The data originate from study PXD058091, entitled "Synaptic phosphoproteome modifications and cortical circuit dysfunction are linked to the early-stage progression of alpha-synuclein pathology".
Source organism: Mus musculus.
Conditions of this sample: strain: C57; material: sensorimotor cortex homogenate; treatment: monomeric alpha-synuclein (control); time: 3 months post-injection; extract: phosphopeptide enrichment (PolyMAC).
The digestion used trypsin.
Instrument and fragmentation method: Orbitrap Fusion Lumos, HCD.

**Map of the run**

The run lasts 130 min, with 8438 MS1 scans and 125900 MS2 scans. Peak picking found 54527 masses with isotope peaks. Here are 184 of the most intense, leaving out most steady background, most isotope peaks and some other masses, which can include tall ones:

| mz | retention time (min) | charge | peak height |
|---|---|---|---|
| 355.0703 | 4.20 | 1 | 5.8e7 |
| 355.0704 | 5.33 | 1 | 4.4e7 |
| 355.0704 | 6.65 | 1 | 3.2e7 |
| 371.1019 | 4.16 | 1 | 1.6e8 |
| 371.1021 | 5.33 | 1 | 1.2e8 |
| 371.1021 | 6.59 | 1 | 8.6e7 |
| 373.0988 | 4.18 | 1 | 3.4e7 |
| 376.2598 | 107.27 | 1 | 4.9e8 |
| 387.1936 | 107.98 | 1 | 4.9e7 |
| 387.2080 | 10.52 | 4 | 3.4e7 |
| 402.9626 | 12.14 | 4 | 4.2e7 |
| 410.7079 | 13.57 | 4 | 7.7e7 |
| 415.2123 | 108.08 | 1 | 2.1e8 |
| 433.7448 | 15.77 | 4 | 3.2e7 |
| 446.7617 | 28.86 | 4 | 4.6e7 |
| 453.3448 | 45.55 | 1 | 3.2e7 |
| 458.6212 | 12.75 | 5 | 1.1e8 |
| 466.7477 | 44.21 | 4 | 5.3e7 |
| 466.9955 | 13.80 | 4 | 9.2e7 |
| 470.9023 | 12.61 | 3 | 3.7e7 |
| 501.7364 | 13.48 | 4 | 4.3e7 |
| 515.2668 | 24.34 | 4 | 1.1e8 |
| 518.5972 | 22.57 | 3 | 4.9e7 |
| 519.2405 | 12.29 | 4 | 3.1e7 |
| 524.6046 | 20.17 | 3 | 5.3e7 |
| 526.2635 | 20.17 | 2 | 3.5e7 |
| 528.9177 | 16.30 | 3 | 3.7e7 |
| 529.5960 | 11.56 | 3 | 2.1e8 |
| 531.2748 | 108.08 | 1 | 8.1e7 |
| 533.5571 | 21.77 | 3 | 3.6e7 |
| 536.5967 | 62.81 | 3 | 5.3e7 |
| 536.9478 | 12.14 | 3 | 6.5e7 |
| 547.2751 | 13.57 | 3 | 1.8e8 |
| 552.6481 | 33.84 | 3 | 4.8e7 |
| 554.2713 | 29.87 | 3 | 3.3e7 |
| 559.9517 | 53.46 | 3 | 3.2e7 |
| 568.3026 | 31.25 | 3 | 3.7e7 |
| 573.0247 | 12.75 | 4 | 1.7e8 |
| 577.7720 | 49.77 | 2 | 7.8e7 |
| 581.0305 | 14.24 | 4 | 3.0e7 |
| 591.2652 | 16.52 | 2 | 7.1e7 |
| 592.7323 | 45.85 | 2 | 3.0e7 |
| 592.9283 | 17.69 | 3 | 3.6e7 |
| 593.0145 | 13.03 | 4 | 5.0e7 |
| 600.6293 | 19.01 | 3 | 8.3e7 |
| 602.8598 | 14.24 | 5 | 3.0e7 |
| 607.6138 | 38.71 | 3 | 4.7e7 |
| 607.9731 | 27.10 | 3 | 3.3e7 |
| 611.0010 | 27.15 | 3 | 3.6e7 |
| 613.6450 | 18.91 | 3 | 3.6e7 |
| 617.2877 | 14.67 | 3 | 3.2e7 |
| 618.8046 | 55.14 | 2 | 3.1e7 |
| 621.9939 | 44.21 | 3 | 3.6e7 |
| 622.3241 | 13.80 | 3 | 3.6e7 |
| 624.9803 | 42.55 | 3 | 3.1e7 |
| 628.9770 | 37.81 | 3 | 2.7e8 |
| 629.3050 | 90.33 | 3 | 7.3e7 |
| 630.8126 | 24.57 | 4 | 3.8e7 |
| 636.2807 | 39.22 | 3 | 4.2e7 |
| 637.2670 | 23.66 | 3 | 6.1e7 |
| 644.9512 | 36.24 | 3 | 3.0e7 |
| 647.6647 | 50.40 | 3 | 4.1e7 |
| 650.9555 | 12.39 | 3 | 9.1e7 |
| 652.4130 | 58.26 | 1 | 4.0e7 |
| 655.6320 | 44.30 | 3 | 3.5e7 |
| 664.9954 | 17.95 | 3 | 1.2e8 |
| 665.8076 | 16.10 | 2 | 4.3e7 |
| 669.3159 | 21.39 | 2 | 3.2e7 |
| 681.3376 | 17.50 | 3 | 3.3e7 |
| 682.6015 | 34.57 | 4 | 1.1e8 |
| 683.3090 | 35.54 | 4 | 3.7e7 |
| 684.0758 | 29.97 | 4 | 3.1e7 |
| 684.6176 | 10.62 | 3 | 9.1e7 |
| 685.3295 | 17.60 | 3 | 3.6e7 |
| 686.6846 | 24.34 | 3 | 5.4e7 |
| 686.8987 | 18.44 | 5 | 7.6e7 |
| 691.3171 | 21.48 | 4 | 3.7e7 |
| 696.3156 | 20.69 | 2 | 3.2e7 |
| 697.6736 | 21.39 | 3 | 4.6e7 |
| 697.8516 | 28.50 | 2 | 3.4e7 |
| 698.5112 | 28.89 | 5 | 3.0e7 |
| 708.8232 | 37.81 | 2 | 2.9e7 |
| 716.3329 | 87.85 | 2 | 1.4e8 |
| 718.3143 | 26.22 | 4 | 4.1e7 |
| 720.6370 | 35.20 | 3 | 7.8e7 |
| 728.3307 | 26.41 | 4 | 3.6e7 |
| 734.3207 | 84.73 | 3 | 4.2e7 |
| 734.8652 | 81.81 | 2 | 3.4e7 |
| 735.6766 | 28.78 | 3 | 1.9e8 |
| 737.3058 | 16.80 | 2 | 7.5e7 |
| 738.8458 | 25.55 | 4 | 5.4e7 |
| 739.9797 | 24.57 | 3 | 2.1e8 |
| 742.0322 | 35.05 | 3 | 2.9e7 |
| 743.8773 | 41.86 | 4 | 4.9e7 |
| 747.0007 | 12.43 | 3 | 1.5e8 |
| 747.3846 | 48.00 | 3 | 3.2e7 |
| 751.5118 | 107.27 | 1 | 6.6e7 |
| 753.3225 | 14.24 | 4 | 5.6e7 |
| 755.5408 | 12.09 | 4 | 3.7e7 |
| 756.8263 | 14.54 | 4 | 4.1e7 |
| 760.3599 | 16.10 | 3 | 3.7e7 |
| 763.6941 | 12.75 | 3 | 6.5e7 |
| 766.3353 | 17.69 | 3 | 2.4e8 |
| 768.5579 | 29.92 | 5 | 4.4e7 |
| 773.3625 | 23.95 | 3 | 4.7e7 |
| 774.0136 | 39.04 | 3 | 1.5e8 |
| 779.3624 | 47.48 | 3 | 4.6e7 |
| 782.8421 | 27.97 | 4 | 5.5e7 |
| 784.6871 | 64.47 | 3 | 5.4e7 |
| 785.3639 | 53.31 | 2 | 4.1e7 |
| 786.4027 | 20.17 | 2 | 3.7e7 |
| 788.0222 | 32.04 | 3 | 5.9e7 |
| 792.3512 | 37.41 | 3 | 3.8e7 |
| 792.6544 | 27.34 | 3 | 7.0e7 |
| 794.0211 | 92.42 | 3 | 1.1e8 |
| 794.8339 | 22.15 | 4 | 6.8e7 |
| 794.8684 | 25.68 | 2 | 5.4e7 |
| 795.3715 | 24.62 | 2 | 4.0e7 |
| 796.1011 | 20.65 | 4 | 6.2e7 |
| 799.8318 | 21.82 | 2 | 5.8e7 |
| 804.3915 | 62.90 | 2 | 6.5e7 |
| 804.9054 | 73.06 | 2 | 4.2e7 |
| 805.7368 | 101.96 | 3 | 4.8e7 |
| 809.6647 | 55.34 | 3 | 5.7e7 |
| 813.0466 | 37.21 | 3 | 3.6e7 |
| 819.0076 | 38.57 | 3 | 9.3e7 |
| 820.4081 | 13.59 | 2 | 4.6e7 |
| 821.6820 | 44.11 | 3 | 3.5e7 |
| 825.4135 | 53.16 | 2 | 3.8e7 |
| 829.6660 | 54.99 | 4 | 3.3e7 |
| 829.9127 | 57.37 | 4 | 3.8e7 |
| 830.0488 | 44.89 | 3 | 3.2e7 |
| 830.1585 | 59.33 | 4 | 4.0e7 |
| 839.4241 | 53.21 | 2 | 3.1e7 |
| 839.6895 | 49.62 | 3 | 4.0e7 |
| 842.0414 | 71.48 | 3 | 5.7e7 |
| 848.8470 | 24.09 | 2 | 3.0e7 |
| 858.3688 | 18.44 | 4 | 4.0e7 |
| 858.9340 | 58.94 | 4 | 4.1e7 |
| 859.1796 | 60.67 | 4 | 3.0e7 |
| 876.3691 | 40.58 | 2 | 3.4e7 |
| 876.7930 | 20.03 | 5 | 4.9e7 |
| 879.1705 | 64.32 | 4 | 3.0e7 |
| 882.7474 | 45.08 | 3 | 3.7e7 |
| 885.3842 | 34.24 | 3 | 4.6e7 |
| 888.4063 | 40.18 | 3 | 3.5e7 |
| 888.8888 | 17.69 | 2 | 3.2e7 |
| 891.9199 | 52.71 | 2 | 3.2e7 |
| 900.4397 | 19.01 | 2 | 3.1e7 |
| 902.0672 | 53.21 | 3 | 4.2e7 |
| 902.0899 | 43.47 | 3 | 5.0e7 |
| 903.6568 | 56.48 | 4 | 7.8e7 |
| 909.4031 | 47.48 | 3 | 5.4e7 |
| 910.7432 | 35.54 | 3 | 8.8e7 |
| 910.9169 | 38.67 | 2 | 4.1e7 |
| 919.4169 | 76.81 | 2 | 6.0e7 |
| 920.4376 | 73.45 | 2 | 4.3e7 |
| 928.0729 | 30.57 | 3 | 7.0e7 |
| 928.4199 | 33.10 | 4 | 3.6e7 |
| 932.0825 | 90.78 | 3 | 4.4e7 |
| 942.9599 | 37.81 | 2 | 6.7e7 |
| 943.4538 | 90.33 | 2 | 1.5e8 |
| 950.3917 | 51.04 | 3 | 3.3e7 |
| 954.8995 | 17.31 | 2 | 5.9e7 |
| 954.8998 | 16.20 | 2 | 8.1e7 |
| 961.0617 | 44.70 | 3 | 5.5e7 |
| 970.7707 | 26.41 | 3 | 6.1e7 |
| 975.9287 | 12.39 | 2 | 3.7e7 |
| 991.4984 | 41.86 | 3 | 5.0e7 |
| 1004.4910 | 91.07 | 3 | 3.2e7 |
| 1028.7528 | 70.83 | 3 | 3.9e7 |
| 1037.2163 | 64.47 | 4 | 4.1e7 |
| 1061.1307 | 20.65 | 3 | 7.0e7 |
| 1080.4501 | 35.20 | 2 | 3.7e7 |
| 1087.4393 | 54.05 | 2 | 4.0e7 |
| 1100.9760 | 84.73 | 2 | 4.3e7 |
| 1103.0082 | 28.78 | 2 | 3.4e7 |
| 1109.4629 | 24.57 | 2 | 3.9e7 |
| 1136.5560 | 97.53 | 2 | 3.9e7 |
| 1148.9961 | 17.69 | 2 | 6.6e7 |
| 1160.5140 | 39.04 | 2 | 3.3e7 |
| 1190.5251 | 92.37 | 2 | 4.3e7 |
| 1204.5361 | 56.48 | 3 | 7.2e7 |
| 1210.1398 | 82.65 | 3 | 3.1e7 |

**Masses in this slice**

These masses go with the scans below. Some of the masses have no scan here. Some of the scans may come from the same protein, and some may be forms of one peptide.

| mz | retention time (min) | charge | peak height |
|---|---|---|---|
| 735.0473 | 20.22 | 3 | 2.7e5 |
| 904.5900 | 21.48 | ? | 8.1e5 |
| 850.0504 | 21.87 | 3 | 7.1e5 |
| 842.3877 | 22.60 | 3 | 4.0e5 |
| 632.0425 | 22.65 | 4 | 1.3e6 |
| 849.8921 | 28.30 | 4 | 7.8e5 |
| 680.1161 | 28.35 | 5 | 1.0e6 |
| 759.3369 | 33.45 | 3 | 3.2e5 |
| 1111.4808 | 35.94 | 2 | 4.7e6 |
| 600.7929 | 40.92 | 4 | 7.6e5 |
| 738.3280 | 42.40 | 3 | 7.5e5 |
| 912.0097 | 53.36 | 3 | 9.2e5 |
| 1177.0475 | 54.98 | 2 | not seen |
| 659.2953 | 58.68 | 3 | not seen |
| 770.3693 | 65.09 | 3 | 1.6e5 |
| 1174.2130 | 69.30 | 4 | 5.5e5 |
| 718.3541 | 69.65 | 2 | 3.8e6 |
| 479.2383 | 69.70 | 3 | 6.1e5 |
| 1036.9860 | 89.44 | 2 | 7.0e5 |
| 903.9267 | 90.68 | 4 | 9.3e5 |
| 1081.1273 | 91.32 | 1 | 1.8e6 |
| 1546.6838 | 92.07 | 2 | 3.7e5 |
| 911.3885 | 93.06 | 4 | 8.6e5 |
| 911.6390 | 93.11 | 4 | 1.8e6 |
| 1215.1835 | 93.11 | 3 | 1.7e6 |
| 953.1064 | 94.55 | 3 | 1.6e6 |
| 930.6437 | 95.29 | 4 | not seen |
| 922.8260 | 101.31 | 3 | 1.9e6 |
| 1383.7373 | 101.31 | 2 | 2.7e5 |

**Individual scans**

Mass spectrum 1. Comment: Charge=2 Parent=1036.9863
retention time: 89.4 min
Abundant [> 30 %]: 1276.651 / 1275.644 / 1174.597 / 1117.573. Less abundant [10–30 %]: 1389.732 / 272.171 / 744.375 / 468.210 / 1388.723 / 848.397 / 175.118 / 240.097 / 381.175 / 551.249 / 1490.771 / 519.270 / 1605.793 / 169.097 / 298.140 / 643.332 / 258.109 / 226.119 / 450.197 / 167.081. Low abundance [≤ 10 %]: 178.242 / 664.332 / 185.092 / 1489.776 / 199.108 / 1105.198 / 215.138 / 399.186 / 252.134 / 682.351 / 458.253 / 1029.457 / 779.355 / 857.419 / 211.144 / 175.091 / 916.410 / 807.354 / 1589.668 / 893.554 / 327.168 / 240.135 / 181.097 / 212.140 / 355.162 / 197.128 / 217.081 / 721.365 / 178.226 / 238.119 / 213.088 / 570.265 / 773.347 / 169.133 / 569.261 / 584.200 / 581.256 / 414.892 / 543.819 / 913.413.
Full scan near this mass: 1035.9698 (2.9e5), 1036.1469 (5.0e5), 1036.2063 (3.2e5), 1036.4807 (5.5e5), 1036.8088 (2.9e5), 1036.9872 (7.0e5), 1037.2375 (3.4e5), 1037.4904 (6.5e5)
Sequence: TSS(+79.97)LDTITGPYLTGQWPR 0.40 or TS(+79.97)SLDTITGPYLTGQWPR 0.35 or T(+79.97)SSLDTITGPYLTGQWPR 0.25
Source protein: Glucocorticoid-induced transcript 1 protein (Glcci1, Q8K3I9)
Annotated peaks, assuming the first: y1 (175.12); y2 (272.17); y3 (458.25); y5 (643.33); y6 (744.38); y9 (1117.57); y10 (1174.60); y11 (1275.64); y12 (1388.72); y13 (1489.78); b5 (584.20); b3-H3PO4 (258.11); y11 13C (1276.65); y12 13C (1389.73); y13 13C (1490.77)

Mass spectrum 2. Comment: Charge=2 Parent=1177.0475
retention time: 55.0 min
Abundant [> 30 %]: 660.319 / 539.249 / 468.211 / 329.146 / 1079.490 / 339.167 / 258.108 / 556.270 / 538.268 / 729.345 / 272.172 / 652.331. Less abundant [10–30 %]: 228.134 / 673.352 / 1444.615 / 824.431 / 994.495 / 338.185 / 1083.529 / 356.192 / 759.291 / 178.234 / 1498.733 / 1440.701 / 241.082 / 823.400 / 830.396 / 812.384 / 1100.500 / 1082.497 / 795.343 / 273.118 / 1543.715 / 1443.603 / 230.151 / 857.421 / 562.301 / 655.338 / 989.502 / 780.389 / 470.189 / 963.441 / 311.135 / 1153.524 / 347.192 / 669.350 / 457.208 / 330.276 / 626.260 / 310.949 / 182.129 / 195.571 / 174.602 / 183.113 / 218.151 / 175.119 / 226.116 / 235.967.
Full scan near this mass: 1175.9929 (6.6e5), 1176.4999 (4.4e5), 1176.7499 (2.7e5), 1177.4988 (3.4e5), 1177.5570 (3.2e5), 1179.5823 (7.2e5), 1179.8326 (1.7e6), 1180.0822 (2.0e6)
Sequence: QVQEAIAGISSAAQATS(+79.97)PTDEAK 0.85 or something else 0.15
Source protein: Catenin alpha-2 (Ctnna2, Q61301)
Annotated peaks: y2 (218.15); y3 (347.19); y6 (660.32); y14 (1443.60); b2 (228.13); b3 (356.19); b5 (556.27); b6 (669.35); y7-H3PO4 (729.35); y8-H3PO4 (830.40); y12-H2O++ (626.26); b3-H2O (338.19); b3-NH3 (339.17); b4-NH3 (468.21); b5-H2O (538.27); b5-NH3 (539.25); b6-NH3 (652.33); b8-NH3 (780.39); internal-QE (258.11); internal-QEA-H2O (311.14); internal-QEA (329.15); y14 13C (1444.62)

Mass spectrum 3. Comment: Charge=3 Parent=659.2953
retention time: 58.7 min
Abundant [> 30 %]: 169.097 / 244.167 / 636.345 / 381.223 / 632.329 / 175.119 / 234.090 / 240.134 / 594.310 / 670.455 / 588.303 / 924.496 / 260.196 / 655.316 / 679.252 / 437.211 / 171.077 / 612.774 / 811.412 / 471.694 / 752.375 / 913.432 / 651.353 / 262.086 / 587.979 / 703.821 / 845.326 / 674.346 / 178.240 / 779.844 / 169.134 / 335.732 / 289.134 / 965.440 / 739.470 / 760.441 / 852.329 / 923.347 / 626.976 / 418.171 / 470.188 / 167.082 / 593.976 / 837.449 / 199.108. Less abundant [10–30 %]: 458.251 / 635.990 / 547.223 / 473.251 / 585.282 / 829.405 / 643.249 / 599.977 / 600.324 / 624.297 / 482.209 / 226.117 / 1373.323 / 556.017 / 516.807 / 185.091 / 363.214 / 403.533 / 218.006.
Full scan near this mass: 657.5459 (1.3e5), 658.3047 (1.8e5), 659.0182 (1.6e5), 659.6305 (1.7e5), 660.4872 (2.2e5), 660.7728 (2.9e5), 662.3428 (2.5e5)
Sequence: C(+57.02)TC(+57.02)KEPS(+79.97)PVS(+79.97)PITVLK 0.90
Source protein: Neuronal acetylcholine receptor subunit alpha-4 (Chrna4, O70174)
Annotated peaks: y2 (260.20); y6 (670.46); y6++ (335.73); y7 (837.45); b2 (262.09); b5 (679.25); y7-H3PO4 (739.47); y11-H3PO4++ (600.32); b7-H3PO4 (845.33); b8-H3PO4++ (471.69); a2 (234.09)

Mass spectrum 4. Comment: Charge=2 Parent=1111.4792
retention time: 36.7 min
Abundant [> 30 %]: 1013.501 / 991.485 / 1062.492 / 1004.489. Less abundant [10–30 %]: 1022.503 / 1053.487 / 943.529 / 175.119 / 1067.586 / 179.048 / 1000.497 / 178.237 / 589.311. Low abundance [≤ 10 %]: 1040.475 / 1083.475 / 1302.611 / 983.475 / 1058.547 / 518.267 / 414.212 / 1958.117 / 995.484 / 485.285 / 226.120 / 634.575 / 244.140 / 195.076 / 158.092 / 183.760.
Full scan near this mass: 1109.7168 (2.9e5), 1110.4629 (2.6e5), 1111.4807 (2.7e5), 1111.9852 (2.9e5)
Sequence: SRTS(+79.97)VQT(+79.97)EDDQLIAGQSAR 0.35 or SRT(+79.97)SVQT(+79.97)EDDQLIAGQSAR 0.15 or SRT(+79.97)S(+79.97)VQTEDDQLIAGQSAR 0.15 or S(+79.97)RTSVQT(+79.97)EDDQLIAGQSAR 0.10 or something else 0.25
Source protein: Catenin alpha-2 (Ctnna2, Q61301) (or a close relative), if the peptide is right
Annotated peaks, assuming the first: y1 (175.12); y5 (518.27); y9 (943.53); y10 (1058.55); b2 (244.14); y1-NH3 (158.09); b4-H3PO4 (414.21); parent-H3PO4++ (1062.49)

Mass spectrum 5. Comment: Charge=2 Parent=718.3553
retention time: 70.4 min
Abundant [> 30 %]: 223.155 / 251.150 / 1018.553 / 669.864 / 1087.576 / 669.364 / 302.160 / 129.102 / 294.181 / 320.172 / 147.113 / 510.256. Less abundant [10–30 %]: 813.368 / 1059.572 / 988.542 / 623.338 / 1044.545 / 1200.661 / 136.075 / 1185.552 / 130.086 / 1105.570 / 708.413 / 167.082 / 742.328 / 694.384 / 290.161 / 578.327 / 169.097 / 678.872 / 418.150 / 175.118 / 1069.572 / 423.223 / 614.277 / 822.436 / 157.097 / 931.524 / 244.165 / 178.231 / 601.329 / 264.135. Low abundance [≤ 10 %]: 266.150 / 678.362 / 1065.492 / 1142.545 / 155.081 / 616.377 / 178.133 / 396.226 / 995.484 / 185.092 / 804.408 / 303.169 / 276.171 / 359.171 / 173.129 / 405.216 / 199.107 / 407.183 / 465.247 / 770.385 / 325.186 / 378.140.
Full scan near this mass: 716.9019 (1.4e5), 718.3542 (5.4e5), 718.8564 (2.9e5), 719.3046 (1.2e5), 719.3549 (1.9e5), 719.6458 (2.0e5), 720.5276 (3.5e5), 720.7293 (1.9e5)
Sequence: HIS(+79.97)PVQALSEFK 0.99
Source protein: Catenin alpha-2 (Ctnna2, Q61301)
Annotated peaks: y1 (147.11); y2 (294.18); y3 (423.22); y4 (510.26); y5 (623.34); y6 (694.38); y7 (822.44); y9 (1018.55); y10 (1185.55); b2 (251.15); b3 (418.15); b5 (614.28); b6 (742.33); b7 (813.37); b7++ (407.18); y1-H2O (129.10); y1-NH3 (130.09); y2-H2O (276.17); y3-H2O (405.22); y10-H3PO4 (1087.58); y11-H3PO4 (1200.66); b3-H3PO4 (320.17); b9-H2O (995.48); b10-H3PO4 (1044.55); a2 (223.16); parent-H3PO4++ (669.36); internal-PVQ (325.19); internal-IS(+79.97)P (378.14); internal-PVQA (396.23); parent-H3PO4++ 13C (669.86)

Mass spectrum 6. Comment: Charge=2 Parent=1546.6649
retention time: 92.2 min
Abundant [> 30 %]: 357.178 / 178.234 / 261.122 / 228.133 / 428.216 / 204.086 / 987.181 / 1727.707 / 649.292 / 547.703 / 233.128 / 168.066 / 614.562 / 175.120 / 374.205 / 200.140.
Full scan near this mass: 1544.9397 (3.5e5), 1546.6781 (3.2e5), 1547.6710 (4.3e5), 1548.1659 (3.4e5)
Sequence: NLEAPYIPDVSSPSDTS(+79.97)NFDVDDDMLR 0.15 or NLEAPYIPDVSS(+79.97)PSDTSNFDVDDDMLR 0.15 or NLEAPYIPDVSSPSDT(+79.97)SNFDVDDDMLR 0.10 or NLEAPYIPDVSSPS(+79.97)DTSNFDVDDDMLR 0.05 or something else 0.55
Source protein: Serine/threonine-protein kinase MRCK beta (Cdc42bpb, Q7TT50), if the peptide is right
Annotated peaks, assuming the first: y1 (175.12); y5 (649.29); b2 (228.13); b3 (357.18); b4 (428.22); a2 (200.14)

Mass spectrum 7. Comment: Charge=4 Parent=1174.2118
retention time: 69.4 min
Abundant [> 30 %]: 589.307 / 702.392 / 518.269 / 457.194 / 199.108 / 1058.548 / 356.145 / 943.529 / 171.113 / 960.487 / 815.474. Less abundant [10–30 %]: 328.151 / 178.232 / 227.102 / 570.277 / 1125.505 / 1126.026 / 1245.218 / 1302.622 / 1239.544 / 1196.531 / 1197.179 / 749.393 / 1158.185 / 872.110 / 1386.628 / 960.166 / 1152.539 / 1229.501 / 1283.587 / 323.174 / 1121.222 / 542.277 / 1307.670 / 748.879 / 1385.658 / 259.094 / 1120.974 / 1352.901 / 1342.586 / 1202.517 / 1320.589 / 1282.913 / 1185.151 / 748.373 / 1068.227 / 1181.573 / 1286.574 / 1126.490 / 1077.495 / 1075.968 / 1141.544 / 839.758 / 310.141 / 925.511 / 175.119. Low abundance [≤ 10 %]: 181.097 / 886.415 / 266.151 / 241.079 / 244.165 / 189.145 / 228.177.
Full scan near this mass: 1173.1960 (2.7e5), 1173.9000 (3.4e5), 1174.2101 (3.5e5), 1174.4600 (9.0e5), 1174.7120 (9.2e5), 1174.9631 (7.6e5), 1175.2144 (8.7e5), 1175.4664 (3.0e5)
Sequence: TPEELEDDS(+79.97)DFEQEDYDVRS(+79.97)RTS(+79.97)VQT(+79.97)EDDQLIAGQSAR 0.10 or TPEELEDDS(+79.97)DFEQEDY(+79.97)DVRSRTS(+79.97)VQT(+79.97)EDDQLIAGQSAR 0.10 or TPEELEDDS(+79.97)DFEQEDY(+79.97)DVRS(+79.97)RTS(+79.97)VQTEDDQLIAGQSAR 0.10 or TPEELEDDS(+79.97)DFEQEDY(+79.97)DVRS(+79.97)RTSVQT(+79.97)EDDQLIAGQSAR 0.10 or something else 0.60
Source protein: Catenin alpha-2 (Ctnna2, Q61301), if the peptide is right
Annotated peaks, assuming the first: y1 (175.12); y5 (518.27); y6 (589.31); y7 (702.39); y8 (815.47); y9 (943.53); y12 (1302.62); y20++ (1229.50); b2 (199.11); b3 (328.15); b4 (457.19); b5 (570.28); y13-H3PO4 (1385.66); b2-H2O (181.10); b3-H2O (310.14); a2 (171.11); internal-PE (227.10); internal-EE (259.09); internal-PEE (356.15)

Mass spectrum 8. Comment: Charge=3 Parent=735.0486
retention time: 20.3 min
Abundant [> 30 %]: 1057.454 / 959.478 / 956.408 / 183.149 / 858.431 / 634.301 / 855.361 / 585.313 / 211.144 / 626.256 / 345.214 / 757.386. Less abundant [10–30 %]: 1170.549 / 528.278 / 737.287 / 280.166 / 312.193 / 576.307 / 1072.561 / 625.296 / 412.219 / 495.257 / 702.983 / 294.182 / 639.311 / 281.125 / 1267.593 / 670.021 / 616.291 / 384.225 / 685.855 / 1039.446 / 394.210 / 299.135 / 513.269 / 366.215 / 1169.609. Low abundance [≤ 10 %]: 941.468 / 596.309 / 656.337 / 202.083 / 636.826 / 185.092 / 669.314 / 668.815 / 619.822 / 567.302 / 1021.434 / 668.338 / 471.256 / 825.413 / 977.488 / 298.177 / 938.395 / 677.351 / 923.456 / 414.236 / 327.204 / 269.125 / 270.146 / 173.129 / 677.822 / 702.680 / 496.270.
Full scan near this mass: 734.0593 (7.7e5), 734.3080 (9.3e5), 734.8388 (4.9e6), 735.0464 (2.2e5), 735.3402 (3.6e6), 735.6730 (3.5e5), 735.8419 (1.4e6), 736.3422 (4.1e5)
Sequence: LS(+79.97)PT(+79.97)VVGLSSKTLRATASVR 0.25 or something else 0.75
Source protein: Axin-2 (Axin2, O88566), if the peptide is right
Annotated peaks: b3-H3PO4 (280.17)

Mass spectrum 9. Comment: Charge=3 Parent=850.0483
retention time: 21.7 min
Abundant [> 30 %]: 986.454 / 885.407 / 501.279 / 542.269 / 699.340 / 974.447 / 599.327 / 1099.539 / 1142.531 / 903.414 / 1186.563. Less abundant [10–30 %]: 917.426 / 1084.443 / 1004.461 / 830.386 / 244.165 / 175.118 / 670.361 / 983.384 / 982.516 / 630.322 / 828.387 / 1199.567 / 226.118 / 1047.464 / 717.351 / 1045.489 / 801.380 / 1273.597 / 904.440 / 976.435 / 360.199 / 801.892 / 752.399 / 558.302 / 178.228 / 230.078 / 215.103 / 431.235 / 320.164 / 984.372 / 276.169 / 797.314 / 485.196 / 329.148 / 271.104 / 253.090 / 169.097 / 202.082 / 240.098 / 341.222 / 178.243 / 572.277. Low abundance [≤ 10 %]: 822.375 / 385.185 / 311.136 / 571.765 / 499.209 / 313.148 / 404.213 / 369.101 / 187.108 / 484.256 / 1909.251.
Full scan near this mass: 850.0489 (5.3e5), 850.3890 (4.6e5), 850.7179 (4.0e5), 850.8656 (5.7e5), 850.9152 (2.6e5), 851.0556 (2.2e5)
Sequence: RSTAGS(+79.97)PPAAAGSGTGPAGSC(+57.02)APAAGAGR 0.85 or RS(+79.97)TAGSPPAAAGSGTGPAGSC(+57.02)APAAGAGR 0.10
Source protein: Glucocorticoid-induced transcript 1 protein (Glcci1, Q8K3I9)
Annotated peaks, assuming the first: y1 (175.12); y4 (360.20); y5 (431.24); y7 (599.33); y8 (670.36); y9 (830.39); y10 (917.43); y11 (974.45); y12 (1045.49); y13 (1142.53); y13++ (571.77); y14 (1199.57); y20++ (822.38); b10 (976.44); b11 (1047.46); b6-H3PO4 (542.27); b7-H3PO4++ (320.16); b9-H3PO4++ (404.21); internal-GSG (202.08); internal-GPA (226.12); internal-GTGP (313.15)

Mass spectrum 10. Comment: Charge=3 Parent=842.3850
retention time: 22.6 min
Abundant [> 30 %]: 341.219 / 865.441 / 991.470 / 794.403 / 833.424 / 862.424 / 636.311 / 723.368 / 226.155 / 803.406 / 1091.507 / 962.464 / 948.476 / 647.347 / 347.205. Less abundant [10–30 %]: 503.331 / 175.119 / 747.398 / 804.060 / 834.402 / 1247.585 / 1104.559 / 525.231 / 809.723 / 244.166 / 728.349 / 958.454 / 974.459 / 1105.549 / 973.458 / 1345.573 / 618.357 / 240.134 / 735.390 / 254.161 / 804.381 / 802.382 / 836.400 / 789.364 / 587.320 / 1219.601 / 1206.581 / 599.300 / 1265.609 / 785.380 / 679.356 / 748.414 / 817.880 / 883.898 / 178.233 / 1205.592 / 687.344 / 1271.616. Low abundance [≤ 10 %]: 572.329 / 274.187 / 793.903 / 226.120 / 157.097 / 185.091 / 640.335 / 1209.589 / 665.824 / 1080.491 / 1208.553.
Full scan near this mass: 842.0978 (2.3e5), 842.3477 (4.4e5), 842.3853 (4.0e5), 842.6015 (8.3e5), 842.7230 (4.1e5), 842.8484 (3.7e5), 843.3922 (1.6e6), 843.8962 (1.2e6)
Sequence: RPQANS(+79.97)VESEQKEEWGKDTAR 0.95
Source protein: Serine/threonine-protein kinase MARK1 (Mark1, Q8VHJ5)
Annotated peaks: y1 (175.12); y3 (347.21); y6 (647.35); y7 (833.42); y8 (962.46); y9 (1091.51); y10 (1219.60); b2 (254.16); b9++ (525.23); y11-NH3++ (665.82); b6-H3PO4 (636.31); b7-H3PO4 (735.39); b10-H3PO4 (1080.49); b11-H3PO4 (1208.55); parent-H3PO4+++ (809.72)

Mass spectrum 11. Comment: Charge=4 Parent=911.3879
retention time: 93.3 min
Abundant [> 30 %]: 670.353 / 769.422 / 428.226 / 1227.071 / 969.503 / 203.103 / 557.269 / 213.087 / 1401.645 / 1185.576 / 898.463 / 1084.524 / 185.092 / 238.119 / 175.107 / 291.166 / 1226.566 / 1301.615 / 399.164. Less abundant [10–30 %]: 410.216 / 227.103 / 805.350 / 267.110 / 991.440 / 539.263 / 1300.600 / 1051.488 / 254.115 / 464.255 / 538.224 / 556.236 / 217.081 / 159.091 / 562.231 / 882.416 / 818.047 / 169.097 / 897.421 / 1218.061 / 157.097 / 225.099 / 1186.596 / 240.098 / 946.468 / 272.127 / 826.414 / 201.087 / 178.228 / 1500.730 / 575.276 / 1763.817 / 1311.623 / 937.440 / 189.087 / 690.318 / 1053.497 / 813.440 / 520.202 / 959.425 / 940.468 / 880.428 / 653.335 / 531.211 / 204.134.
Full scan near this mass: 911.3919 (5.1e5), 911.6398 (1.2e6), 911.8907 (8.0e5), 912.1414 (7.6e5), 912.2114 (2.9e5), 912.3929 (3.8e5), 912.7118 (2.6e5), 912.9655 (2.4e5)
Sequence: TTSTSNPS(+79.97)S(+79.97)PAPDWYKDFVTDTDAEVLEHSGK 0.35 or TTSTS(+79.97)NPSS(+79.97)PAPDWYKDFVTDTDAEVLEHSGK 0.20 or TTS(+79.97)TSNPSS(+79.97)PAPDWYKDFVTDTDAEVLEHSGK 0.05 or TTSTS(+79.97)NPS(+79.97)SPAPDWYKDFVTDTDAEVLEHSGK 0.05 or something else 0.35
Source protein: Transcriptional regulator ATRX (Atrx, Q61687), if the peptide is right
Annotated peaks, assuming the first: y2 (204.13); y3 (291.17); y4 (428.23); y5 (557.27); y6 (670.35); y7 (769.42); y8 (898.46); y9 (969.50); y10 (1084.52); y11 (1185.58); y12 (1300.60); y13 (1401.65); y14 (1500.73); y21++ (1226.57); y21+++ (818.05); b2 (203.10); y4-H2O (410.22); y5-H2O (539.26); y17-NH3++ (937.44); y21-NH3++ (1218.06); y23-H2O++ (1301.62); b2-H2O (185.09); b3-H2O (272.13); a2 (175.11); internal-PA (169.10); internal-TS (189.09); internal-AE (201.09); internal-PD (213.09); internal-TD (217.08); internal-HS (225.10); internal-EH (267.11); internal-PDW (399.16); internal-PDWY (562.23); internal-PDWYKD (805.35); imm. W (159.09); y21++ 13C (1227.07)

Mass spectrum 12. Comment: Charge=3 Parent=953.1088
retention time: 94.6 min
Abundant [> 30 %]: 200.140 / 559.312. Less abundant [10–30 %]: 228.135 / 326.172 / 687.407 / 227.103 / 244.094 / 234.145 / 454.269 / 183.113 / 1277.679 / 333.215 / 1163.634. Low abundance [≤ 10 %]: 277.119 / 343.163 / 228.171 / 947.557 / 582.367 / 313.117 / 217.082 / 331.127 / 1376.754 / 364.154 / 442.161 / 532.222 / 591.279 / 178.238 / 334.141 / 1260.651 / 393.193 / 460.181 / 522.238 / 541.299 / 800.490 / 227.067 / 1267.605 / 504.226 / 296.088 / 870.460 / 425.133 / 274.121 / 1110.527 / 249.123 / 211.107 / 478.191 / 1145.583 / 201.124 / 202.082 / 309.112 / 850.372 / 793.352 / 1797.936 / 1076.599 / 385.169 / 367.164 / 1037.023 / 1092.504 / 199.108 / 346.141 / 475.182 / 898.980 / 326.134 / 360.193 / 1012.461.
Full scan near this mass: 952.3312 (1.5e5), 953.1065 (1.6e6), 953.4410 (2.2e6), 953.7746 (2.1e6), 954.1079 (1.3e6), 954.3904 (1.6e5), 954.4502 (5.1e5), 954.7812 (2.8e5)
Sequence: NIDQSEFEGFS(+79.97)FVNSEFLKPEVKS 0.98
Source protein: Isoform Beta-II of Protein kinase C beta type (Prkcb, P68404-2)
Annotated peaks: y2 (234.15); y3 (333.22); y5 (559.31); y6 (687.41); y7 (800.49); y8 (947.56); y9 (1076.60); y10 (1163.63); y11 (1277.68); y12 (1376.75); b2 (228.14); b3 (343.16); y5-H2O (541.30); y11-NH3 (1260.65); y15-H3PO4++ (870.46); y18-H3PO4++ (1037.02); b2-NH3 (211.11); b3-NH3 (326.13); a2 (200.14); internal-PE-CO (199.11); internal-NS (202.08); internal-SE (217.08); internal-PE (227.10); internal-VK (228.17); internal-DQ (244.09); internal-EF-CO (249.12); internal-EF (277.12); internal-DQS-H2O (313.12); internal-PEV (326.17); internal-DQS (331.13); internal-FEG (334.14); internal-SEF-H2O (346.14); internal-SEF (364.15); internal-KPEV (454.27)

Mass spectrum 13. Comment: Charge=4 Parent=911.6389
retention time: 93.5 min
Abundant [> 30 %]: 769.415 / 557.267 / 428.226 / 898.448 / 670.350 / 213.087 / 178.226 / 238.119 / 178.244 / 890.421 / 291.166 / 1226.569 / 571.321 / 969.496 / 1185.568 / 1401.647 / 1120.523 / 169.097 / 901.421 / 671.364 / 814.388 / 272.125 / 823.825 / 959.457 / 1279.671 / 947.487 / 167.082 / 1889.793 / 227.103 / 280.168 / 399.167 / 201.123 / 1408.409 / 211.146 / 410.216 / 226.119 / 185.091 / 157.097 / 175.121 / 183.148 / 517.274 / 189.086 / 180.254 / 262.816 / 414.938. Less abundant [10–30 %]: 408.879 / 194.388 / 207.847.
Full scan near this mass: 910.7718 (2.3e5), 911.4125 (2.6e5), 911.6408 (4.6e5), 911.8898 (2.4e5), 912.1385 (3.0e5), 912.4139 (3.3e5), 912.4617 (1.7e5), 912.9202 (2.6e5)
Sequence: TT(+79.97)STSNPSS(+79.97)PAPDWYKDFVTDTDAEVLEHSGK at M+1 0.25 or TTSTSNPS(+79.97)S(+79.97)PAPDWYKDFVTDTDAEVLEHSGK at M+1 0.15 or TT(+79.97)STS(+79.97)NPSSPAPDWYKDFVTDTDAEVLEHSGK at M+1 0.10 or TT(+79.97)STSNPS(+79.97)SPAPDWYKDFVTDTDAEVLEHSGK at M+1 0.05 or something else 0.45
Source protein: Transcriptional regulator ATRX (Atrx, Q61687), if the peptide is right
Annotated peaks, assuming the first: y3 (291.17); y4 (428.23); y5 (557.27); y6 (670.35); y7 (769.42); y8 (898.45); y9 (969.50); y11 (1185.57); y13 (1401.65); y19++ (1120.52); y21++ (1226.57); y4-H2O (410.22); b2-H3PO4 (185.09); b3-H3PO4 (272.13); internal-PDW (399.17)

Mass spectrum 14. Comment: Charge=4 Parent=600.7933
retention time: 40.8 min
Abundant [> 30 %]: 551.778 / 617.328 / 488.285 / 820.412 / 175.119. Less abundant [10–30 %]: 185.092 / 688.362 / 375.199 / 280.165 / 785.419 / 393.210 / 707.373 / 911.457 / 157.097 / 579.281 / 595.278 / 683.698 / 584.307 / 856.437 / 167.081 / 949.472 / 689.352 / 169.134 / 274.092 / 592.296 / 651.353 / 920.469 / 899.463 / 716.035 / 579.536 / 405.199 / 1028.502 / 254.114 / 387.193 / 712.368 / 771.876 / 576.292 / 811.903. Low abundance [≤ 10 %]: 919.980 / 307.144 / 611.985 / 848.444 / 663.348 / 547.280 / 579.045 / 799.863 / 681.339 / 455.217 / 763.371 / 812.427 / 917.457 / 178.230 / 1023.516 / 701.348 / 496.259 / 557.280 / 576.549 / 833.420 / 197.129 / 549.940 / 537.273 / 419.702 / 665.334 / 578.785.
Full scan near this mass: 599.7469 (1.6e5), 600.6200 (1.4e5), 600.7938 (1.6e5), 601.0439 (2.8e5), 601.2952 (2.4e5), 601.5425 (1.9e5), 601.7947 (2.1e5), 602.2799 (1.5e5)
Sequence: SPS(+79.97)PLQAPEKEKENPAELAER 0.60 or S(+79.97)PSPLQAPEKEKENPAELAER 0.35
Source protein: Protein EFR3 homolog B (Efr3b, Q6ZQ18)
Annotated peaks, assuming the first: y1 (175.12); y3 (375.20); y4 (488.29); y5 (617.33); y6 (688.36); y7 (785.42); y7++ (393.21); y8 (899.46); y9 (1028.50); y12++ (707.37); y14++ (820.41); y14+++ (547.28); y16++ (919.98); y17+++ (651.35); y18+++ (683.70); b2 (185.09); b16+++ (595.28); y13-NH3++ (763.37); y14-NH3++ (811.90); y16-NH3++ (911.46); b2-H2O (167.08); b3-H3PO4 (254.11); b7-H3PO4 (663.35); b14-NH3++ (799.86); a2 (157.10); parent-H3PO4++++ (576.29)

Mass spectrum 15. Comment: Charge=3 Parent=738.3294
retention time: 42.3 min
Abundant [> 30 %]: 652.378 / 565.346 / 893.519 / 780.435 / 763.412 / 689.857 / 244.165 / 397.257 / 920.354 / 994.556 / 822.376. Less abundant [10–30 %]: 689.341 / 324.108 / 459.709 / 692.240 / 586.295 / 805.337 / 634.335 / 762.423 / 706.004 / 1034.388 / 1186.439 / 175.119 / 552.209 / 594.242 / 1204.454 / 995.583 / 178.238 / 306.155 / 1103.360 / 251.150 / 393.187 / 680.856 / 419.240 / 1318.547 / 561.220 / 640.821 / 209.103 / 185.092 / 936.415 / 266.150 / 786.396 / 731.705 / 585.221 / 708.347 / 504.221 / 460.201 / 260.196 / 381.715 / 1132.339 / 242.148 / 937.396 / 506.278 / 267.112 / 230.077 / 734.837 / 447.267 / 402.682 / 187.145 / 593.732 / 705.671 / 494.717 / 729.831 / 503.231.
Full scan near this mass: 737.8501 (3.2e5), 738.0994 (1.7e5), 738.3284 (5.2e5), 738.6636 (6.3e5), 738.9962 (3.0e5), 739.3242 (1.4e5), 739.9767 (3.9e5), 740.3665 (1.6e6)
Sequence: S(+79.97)RPSS(+79.97)DLNNSTLQSPAHLK at M+1 0.55 or S(+79.97)RPS(+79.97)SDLNNSTLQSPAHLK at M+1 0.30 or SRPS(+79.97)S(+79.97)DLNNSTLQSPAHLK at M+1 0.05
Source protein: Serine/threonine-protein kinase MARK1 (Mark1, Q8VHJ5)
Annotated peaks, assuming the first: y2 (260.20); y3 (397.26); y5 (565.35); y6 (652.38); y7 (780.44); y8 (893.52); y8++ (447.27); y9 (994.56); b2 (324.11); y7-H2O (762.42); y7-NH3 (763.41); y7-H2O++ (381.72); y17-NH3++ (936.42); b6-H3PO4 (692.24); b7-H3PO4 (805.34); internal-PAH (306.16); internal-SPAH (393.19); internal-PAHL (419.24)

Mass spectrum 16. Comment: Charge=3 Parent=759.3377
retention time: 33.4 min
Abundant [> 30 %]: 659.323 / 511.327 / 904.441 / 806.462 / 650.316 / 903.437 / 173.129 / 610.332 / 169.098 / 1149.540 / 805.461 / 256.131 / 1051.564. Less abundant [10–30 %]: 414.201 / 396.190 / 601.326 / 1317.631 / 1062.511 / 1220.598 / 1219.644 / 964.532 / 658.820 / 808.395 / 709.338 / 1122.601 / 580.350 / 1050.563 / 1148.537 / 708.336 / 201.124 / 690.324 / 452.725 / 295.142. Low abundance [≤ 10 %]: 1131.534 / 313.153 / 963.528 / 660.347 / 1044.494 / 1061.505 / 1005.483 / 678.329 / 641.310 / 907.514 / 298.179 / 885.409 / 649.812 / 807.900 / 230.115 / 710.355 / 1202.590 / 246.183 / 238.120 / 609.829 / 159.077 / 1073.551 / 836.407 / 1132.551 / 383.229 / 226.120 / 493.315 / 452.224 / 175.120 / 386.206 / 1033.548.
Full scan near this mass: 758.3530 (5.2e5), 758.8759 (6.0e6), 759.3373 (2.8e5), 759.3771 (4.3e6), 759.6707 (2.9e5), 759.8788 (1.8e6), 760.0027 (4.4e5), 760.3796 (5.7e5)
Sequence: SAAYNGPPASPSHET(+79.97)GAFAHAR 0.40 or SAAYNGPPAS(+79.97)PSHETGAFAHAR 0.25 or SAAYNGPPASPS(+79.97)HETGAFAHAR 0.25
Source protein: Serine/threonine-protein kinase MARK1 (Mark1, Q8VHJ5)
Annotated peaks, assuming the first: y1 (175.12); y5 (601.33); b2 (159.08); b3 (230.12); y16-H3PO4++ (807.90); y17-H3PO4++ (836.41)

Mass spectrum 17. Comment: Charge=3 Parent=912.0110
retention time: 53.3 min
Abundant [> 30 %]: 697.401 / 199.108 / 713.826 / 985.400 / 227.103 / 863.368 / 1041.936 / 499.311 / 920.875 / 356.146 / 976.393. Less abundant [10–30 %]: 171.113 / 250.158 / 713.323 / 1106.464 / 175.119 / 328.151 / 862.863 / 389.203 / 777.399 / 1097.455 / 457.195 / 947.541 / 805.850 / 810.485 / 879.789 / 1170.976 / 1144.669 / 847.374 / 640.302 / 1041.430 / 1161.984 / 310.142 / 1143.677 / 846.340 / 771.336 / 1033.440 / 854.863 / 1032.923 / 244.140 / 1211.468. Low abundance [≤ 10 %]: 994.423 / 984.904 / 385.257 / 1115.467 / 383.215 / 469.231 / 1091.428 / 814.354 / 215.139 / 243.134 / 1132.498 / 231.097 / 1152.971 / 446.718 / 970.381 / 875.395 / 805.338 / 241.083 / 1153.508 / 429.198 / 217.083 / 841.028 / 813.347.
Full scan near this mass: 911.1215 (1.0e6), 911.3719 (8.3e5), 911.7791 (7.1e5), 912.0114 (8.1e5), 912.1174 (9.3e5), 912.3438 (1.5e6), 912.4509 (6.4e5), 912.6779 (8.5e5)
Sequence: TPEELEDDS(+79.97)DFEQEDYDVRS(+79.97)R 0.99
Source protein: Catenin alpha-2 (Ctnna2, Q61301)
Annotated peaks: y1 (175.12); b2 (199.11); b3 (328.15); b4 (457.20); b7 (814.35); y2-H3PO4 (244.14); y4-H3PO4 (499.31); y4-H3PO4++ (250.16); y6-H3PO4 (777.40); y6-H3PO4++ (389.20); y7-H3PO4++ (446.72); y11-H3PO4++ (713.32); b3-H2O (310.14); a2 (171.11); a4 (429.20); internal-PEE (356.15); internal-PEEL (469.23); y11-H3PO4++ 13C (713.83)

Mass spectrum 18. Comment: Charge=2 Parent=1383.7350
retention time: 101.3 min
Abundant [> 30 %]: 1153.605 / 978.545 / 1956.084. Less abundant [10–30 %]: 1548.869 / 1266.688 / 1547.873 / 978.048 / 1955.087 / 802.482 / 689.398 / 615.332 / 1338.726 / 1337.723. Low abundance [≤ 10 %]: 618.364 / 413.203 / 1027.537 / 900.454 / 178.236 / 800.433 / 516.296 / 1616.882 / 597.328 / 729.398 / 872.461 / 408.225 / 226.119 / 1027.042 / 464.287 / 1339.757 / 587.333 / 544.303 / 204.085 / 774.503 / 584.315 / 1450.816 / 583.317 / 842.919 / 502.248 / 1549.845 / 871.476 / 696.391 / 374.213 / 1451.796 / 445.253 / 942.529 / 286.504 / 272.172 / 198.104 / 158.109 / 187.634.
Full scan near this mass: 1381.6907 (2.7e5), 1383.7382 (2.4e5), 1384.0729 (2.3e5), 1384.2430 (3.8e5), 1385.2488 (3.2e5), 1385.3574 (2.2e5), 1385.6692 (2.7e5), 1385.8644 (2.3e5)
Sequence: ETSLLAVPGALS(+79.97)PLAIPNAAAAAAAAAAGR 0.99
Source protein: Polypyrimidine tract-binding protein 2 (Ptbp2, Q91Z31)
Annotated peaks: y4 (374.21); y5 (445.25); y6 (516.30); y7 (587.33); y9 (729.40); y10 (800.43); y11 (871.48); y12 (942.53); y14 (1153.61); y15 (1266.69); y16 (1337.72); y17 (1450.82); y18 (1547.87); y23++ (1027.04); b5 (544.30); b6 (615.33); y19-H3PO4 (1616.88); y23-H3PO4 (1955.09); y23-H3PO4++ (978.05); b4-H2O (413.20); b6-H2O (597.33); b7-H2O (696.39); internal-PGA (226.12); y23-H3PO4++ 13C (978.55); y23++ 13C (1027.54); y16 13C (1338.73); y18 13C (1548.87); y23-H3PO4 13C (1956.08)

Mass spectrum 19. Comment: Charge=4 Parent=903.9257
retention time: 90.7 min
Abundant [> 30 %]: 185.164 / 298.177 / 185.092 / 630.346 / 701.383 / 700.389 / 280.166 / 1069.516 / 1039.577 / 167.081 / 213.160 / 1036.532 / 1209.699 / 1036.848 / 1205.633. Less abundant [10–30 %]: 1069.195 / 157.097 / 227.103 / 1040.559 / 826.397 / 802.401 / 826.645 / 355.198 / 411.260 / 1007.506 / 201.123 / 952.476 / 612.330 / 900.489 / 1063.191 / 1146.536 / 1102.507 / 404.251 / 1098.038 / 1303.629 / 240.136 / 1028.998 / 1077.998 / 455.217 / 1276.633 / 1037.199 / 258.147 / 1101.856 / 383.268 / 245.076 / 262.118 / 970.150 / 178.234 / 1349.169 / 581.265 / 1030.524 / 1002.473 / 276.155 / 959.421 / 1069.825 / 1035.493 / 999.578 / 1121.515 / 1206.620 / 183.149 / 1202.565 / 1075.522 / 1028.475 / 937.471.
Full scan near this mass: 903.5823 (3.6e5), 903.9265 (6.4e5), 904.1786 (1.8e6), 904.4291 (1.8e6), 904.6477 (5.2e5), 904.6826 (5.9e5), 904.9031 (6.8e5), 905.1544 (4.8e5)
Sequence: IVPS(+79.97)LLFNLQHVEEAESRS(+79.97)PS(+79.97)PLQAPEKEK 0.45 or IVPSLLFNLQHVEEAES(+79.97)RS(+79.97)PS(+79.97)PLQAPEKEK 0.25 or IVPS(+79.97)LLFNLQHVEEAES(+79.97)RSPS(+79.97)PLQAPEKEK 0.10 or IVPS(+79.97)LLFNLQHVEEAES(+79.97)RS(+79.97)PSPLQAPEKEK 0.05
Source protein: Protein EFR3 homolog B (Efr3b, Q6ZQ18)
Annotated peaks, assuming the first: y2 (276.16); y3 (404.25); y5 (630.35); y6 (701.38); y9 (1039.58); y11 (1303.63); b2 (213.16); b10 (1205.63); y2-H2O (258.15); y5-H2O (612.33); b19-H2O++ (1146.54); a2 (185.16); internal-PEK (355.20)

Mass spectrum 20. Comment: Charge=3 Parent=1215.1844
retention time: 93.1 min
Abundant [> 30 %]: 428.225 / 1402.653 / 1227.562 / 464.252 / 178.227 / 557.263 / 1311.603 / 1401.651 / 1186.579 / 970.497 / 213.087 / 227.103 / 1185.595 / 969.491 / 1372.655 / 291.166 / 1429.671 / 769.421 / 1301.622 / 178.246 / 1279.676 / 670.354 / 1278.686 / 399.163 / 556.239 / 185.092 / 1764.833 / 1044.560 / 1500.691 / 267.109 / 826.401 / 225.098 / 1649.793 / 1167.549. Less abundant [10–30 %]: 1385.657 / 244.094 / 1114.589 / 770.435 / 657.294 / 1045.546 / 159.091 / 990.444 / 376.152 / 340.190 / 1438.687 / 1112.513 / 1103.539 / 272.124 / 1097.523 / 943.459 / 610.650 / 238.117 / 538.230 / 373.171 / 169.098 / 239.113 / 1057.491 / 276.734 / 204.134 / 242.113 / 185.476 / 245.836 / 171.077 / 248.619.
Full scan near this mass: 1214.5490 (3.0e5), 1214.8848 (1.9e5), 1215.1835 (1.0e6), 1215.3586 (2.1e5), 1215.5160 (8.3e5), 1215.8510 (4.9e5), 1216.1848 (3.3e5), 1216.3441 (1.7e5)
Sequence: TTSTSNPS(+79.97)S(+79.97)PAPDWYKDFVTDTDAEVLEHSGK at M+1 0.20 or TT(+79.97)STSNPSS(+79.97)PAPDWYKDFVTDTDAEVLEHSGK at M+1 0.15 or TTS(+79.97)TSNPSS(+79.97)PAPDWYKDFVTDTDAEVLEHSGK at M+1 0.05 or TTSTSNPSS(+79.97)PAPDWY(+79.97)KDFVTDTDAEVLEHSGK at M+1 0.05 or something else 0.55
Source protein: Transcriptional regulator ATRX (Atrx, Q61687), if the peptide is right
Annotated peaks, assuming the first: y2 (204.13); y3 (291.17); y4 (428.23); y5 (557.26); y6 (670.35); y7 (769.42); y9 (969.49); y13 (1401.65); y23-H2O++ (1301.62); b2-H2O (185.09); b3-H2O (272.12); b4-H2O (373.17); internal-PDW (399.16); imm. W (159.09); y9 13C (970.50); y13 13C (1402.65)

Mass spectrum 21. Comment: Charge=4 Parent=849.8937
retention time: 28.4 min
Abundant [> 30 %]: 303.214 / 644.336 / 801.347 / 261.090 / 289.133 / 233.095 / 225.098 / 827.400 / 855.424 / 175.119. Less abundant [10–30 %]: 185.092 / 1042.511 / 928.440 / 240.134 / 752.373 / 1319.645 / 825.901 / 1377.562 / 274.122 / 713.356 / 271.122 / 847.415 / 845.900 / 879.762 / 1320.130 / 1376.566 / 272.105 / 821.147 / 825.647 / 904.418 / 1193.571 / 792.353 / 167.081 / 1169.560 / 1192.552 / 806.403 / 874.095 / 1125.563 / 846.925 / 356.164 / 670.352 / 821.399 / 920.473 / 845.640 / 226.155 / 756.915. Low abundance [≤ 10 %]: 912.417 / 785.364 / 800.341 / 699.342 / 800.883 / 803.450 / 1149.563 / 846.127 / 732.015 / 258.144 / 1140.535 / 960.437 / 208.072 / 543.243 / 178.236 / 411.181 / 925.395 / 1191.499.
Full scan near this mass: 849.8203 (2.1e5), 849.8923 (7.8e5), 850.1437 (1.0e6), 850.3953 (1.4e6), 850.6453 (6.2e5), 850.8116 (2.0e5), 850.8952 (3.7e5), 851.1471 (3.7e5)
Sequence: EMLC(+57.02)KPGVSSDGAEKPSVKEENVNS(+79.97)PEDKR 0.90
Source protein: Transcriptional regulator ATRX (Atrx, Q61687)
Annotated peaks: y1 (175.12); y2 (303.21); y5 (644.34); y15++ (904.42); y25+++ (912.42); b2 (261.09); y6-H3PO4 (713.36); y7-H3PO4 (827.40); y10-H3PO4 (1169.56); y15-H3PO4++ (855.42); y22-H3PO4++ (1192.55); b3-H2O (356.16); b18-NH3++ (928.44); a2 (233.10); parent-NH3++++ (845.64); internal-PGVSSD (543.24)

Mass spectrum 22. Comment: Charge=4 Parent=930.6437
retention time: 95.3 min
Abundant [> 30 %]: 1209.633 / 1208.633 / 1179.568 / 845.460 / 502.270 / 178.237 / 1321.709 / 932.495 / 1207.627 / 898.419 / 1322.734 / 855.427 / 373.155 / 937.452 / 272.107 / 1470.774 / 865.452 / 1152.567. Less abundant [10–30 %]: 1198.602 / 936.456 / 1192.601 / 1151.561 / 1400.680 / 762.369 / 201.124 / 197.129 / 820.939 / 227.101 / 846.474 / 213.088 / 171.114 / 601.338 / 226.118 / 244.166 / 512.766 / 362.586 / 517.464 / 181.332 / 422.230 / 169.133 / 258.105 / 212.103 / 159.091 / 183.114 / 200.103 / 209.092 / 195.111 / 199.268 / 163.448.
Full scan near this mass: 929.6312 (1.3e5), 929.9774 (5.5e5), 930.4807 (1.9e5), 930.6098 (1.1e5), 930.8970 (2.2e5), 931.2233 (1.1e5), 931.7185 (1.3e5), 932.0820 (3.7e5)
Sequence: ERPPFIDLETFNAGS(+79.97)DAGS(+79.97)DSEYESPFVGVGNR 0.10 or ERPPFIDLETFNAGS(+79.97)DAGSDS(+79.97)EYESPFVGVGNR 0.10 or ERPPFIDLETFNAGSDAGS(+79.97)DS(+79.97)EYESPFVGVGNR 0.10 or ERPPFIDLETFNAGS(+79.97)DAGSDSEY(+79.97)ESPFVGVGNR 0.05 or something else 0.65
Source protein: Zinc transporter ZIP3 (Slc39a3, Q99K24), if the peptide is right
Annotated peaks, assuming the first: y5 (502.27); y6 (601.34); y8 (845.46); y9 (932.50); b7 (855.43); b10 (1198.60)

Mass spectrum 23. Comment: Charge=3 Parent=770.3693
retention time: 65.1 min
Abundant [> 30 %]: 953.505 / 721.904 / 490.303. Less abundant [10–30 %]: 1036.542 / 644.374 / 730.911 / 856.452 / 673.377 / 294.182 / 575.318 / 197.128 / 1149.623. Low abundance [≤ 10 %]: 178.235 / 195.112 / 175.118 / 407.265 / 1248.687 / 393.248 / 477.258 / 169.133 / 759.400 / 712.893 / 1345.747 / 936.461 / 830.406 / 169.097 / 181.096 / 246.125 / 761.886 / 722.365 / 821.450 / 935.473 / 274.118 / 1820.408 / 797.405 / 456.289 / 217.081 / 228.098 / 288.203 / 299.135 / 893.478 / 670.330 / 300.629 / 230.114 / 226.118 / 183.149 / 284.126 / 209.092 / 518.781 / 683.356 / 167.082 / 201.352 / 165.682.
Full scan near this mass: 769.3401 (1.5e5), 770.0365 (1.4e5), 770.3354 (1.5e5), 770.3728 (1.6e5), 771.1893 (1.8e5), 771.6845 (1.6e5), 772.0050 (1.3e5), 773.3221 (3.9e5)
Sequence: FFT(+79.97)RHPPVLT(+79.97)PPDQEVIR 0.99
Source protein: Isoform Beta-II of Protein kinase C beta type (Prkcb, P68404-2)
Annotated peaks: y1 (175.12); y2 (288.20); y5 (644.37); y6 (759.40); y7 (856.45); y8 (953.51); y8++ (477.26); y12++ (722.37); y9-H3PO4 (1036.54); y10-H3PO4 (1149.62); y10-H3PO4++ (575.32); y11-H3PO4 (1248.69); y12-H3PO4 (1345.75); y12-H3PO4++ (673.38); y13-H3PO4++ (721.90); y13-H2O++ (761.89); internal-PV-CO (169.13); internal-PP (195.11); internal-PV (197.13); internal-PPV (294.18); internal-PPVL (407.27)

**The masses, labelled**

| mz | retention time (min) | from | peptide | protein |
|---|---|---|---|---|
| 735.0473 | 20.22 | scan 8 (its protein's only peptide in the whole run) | LS(+79.97)PT(+79.97)VVGLSSKTLRATASVR (only a guess) | Axin2, if the peptide is right (rests on one peptide) |
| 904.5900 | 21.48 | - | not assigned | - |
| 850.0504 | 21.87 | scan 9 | RSTAGS(+79.97)PPAAAGSGTGPAGSC(+57.02)APAAGAGR (site uncertain) | Glcci1 |
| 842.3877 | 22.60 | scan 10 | RPQANS(+79.97)VESEQKEEWGKDTAR | Mark1 |
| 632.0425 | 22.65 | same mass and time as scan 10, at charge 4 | RPQANS(+79.97)VESEQKEEWGKDTAR | Mark1 |
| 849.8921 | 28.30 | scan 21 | EMLC(+57.02)KPGVSSDGAEKPSVKEENVNS(+79.97)PEDKR | Atrx |
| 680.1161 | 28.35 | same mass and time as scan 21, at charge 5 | EMLC(+57.02)KPGVSSDGAEKPSVKEENVNS(+79.97)PEDKR | Atrx |
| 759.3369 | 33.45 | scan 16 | SAAYNGPPASPSHET(+79.97)GAFAHAR (site uncertain) | Mark1 |
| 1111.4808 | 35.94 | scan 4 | SRTS(+79.97)VQT(+79.97)EDDQLIAGQSAR (only a guess) | Ctnna2 (or a close relative), if the peptide is right |
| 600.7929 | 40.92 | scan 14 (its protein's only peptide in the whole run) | SPS(+79.97)PLQAPEKEKENPAELAER (site uncertain) | Efr3b (rests on one peptide) |
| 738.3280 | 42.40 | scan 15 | S(+79.97)RPSS(+79.97)DLNNSTLQSPAHLK at M+1 (site uncertain) | Mark1 |
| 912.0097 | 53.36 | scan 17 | TPEELEDDS(+79.97)DFEQEDYDVRS(+79.97)R | Ctnna2 |
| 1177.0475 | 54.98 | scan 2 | QVQEAIAGISSAAQATS(+79.97)PTDEAK | Ctnna2 |
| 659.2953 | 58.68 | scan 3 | C(+57.02)TC(+57.02)KEPS(+79.97)PVS(+79.97)PITVLK | Chrna4 |
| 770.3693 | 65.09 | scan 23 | FFT(+79.97)RHPPVLT(+79.97)PPDQEVIR | Prkcb |
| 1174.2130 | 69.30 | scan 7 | TPEELEDDS(+79.97)DFEQEDYDVRS(+79.97)RTS(+79.97)VQT(+79.97)EDDQLIAGQSAR (only a guess) | Ctnna2, if the peptide is right |
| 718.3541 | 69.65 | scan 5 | HIS(+79.97)PVQALSEFK | Ctnna2 |
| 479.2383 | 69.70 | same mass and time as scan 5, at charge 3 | HIS(+79.97)PVQALSEFK | Ctnna2 |
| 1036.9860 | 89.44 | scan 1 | TSS(+79.97)LDTITGPYLTGQWPR (site uncertain) | Glcci1 |
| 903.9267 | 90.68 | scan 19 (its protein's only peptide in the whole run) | IVPS(+79.97)LLFNLQHVEEAESRS(+79.97)PS(+79.97)PLQAPEKEK (site uncertain) | Efr3b (rests on one peptide) |
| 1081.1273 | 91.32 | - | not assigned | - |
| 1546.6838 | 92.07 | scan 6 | NLEAPYIPDVSSPSDTS(+79.97)NFDVDDDMLR (only a guess) | Cdc42bpb, if the peptide is right |
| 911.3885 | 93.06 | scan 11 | TTSTSNPS(+79.97)S(+79.97)PAPDWYKDFVTDTDAEVLEHSGK (only a guess) | Atrx, if the peptide is right |
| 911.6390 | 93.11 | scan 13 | TT(+79.97)STSNPSS(+79.97)PAPDWYKDFVTDTDAEVLEHSGK at M+1 (only a guess) | Atrx, if the peptide is right |
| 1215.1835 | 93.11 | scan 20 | TTSTSNPS(+79.97)S(+79.97)PAPDWYKDFVTDTDAEVLEHSGK at M+1 (only a guess) | Atrx, if the peptide is right |
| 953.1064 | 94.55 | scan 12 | NIDQSEFEGFS(+79.97)FVNSEFLKPEVKS | Prkcb |
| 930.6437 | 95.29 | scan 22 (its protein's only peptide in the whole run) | ERPPFIDLETFNAGS(+79.97)DAGS(+79.97)DSEYESPFVGVGNR (only a guess) | Slc39a3, if the peptide is right (rests on one peptide) |
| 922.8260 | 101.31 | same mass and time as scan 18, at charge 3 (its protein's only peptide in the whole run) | ETSLLAVPGALS(+79.97)PLAIPNAAAAAAAAAAGR | Ptbp2 (rests on one peptide) |
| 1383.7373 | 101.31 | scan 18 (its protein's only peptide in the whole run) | ETSLLAVPGALS(+79.97)PLAIPNAAAAAAAAAAGR | Ptbp2 (rests on one peptide) |

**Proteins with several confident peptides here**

- Scans 1 and 9: 2 peptides of Glucocorticoid-induced transcript 1 protein (Glcci1, Q8K3I9). These scans cover residues 21-49 and 161-178 of its 537 residues.
- Scans 2, 5 and 17: 3 peptides of Catenin alpha-2 (Ctnna2, Q61301). These scans cover residues 246-268, 632-652 and 937-948 of its 953 residues. Scans 4 and 7 may belong here too.
- Scans 10, 15 and 16: 3 peptides of Serine/threonine-protein kinase MARK1 (Mark1, Q8VHJ5). These scans cover residues 390-408, 439-459 and 624-645 of its 795 residues.
- Scans 12 and 23: 2 peptides of Isoform Beta-II of Protein kinase C beta type (Prkcb, P68404-2). These scans cover residues 632-673 of its 673 residues.
- Scans 14 and 19: 2 peptides of Protein EFR3 homolog B (Efr3b, Q6ZQ18). These scans cover residues 196-234 of its 817 residues.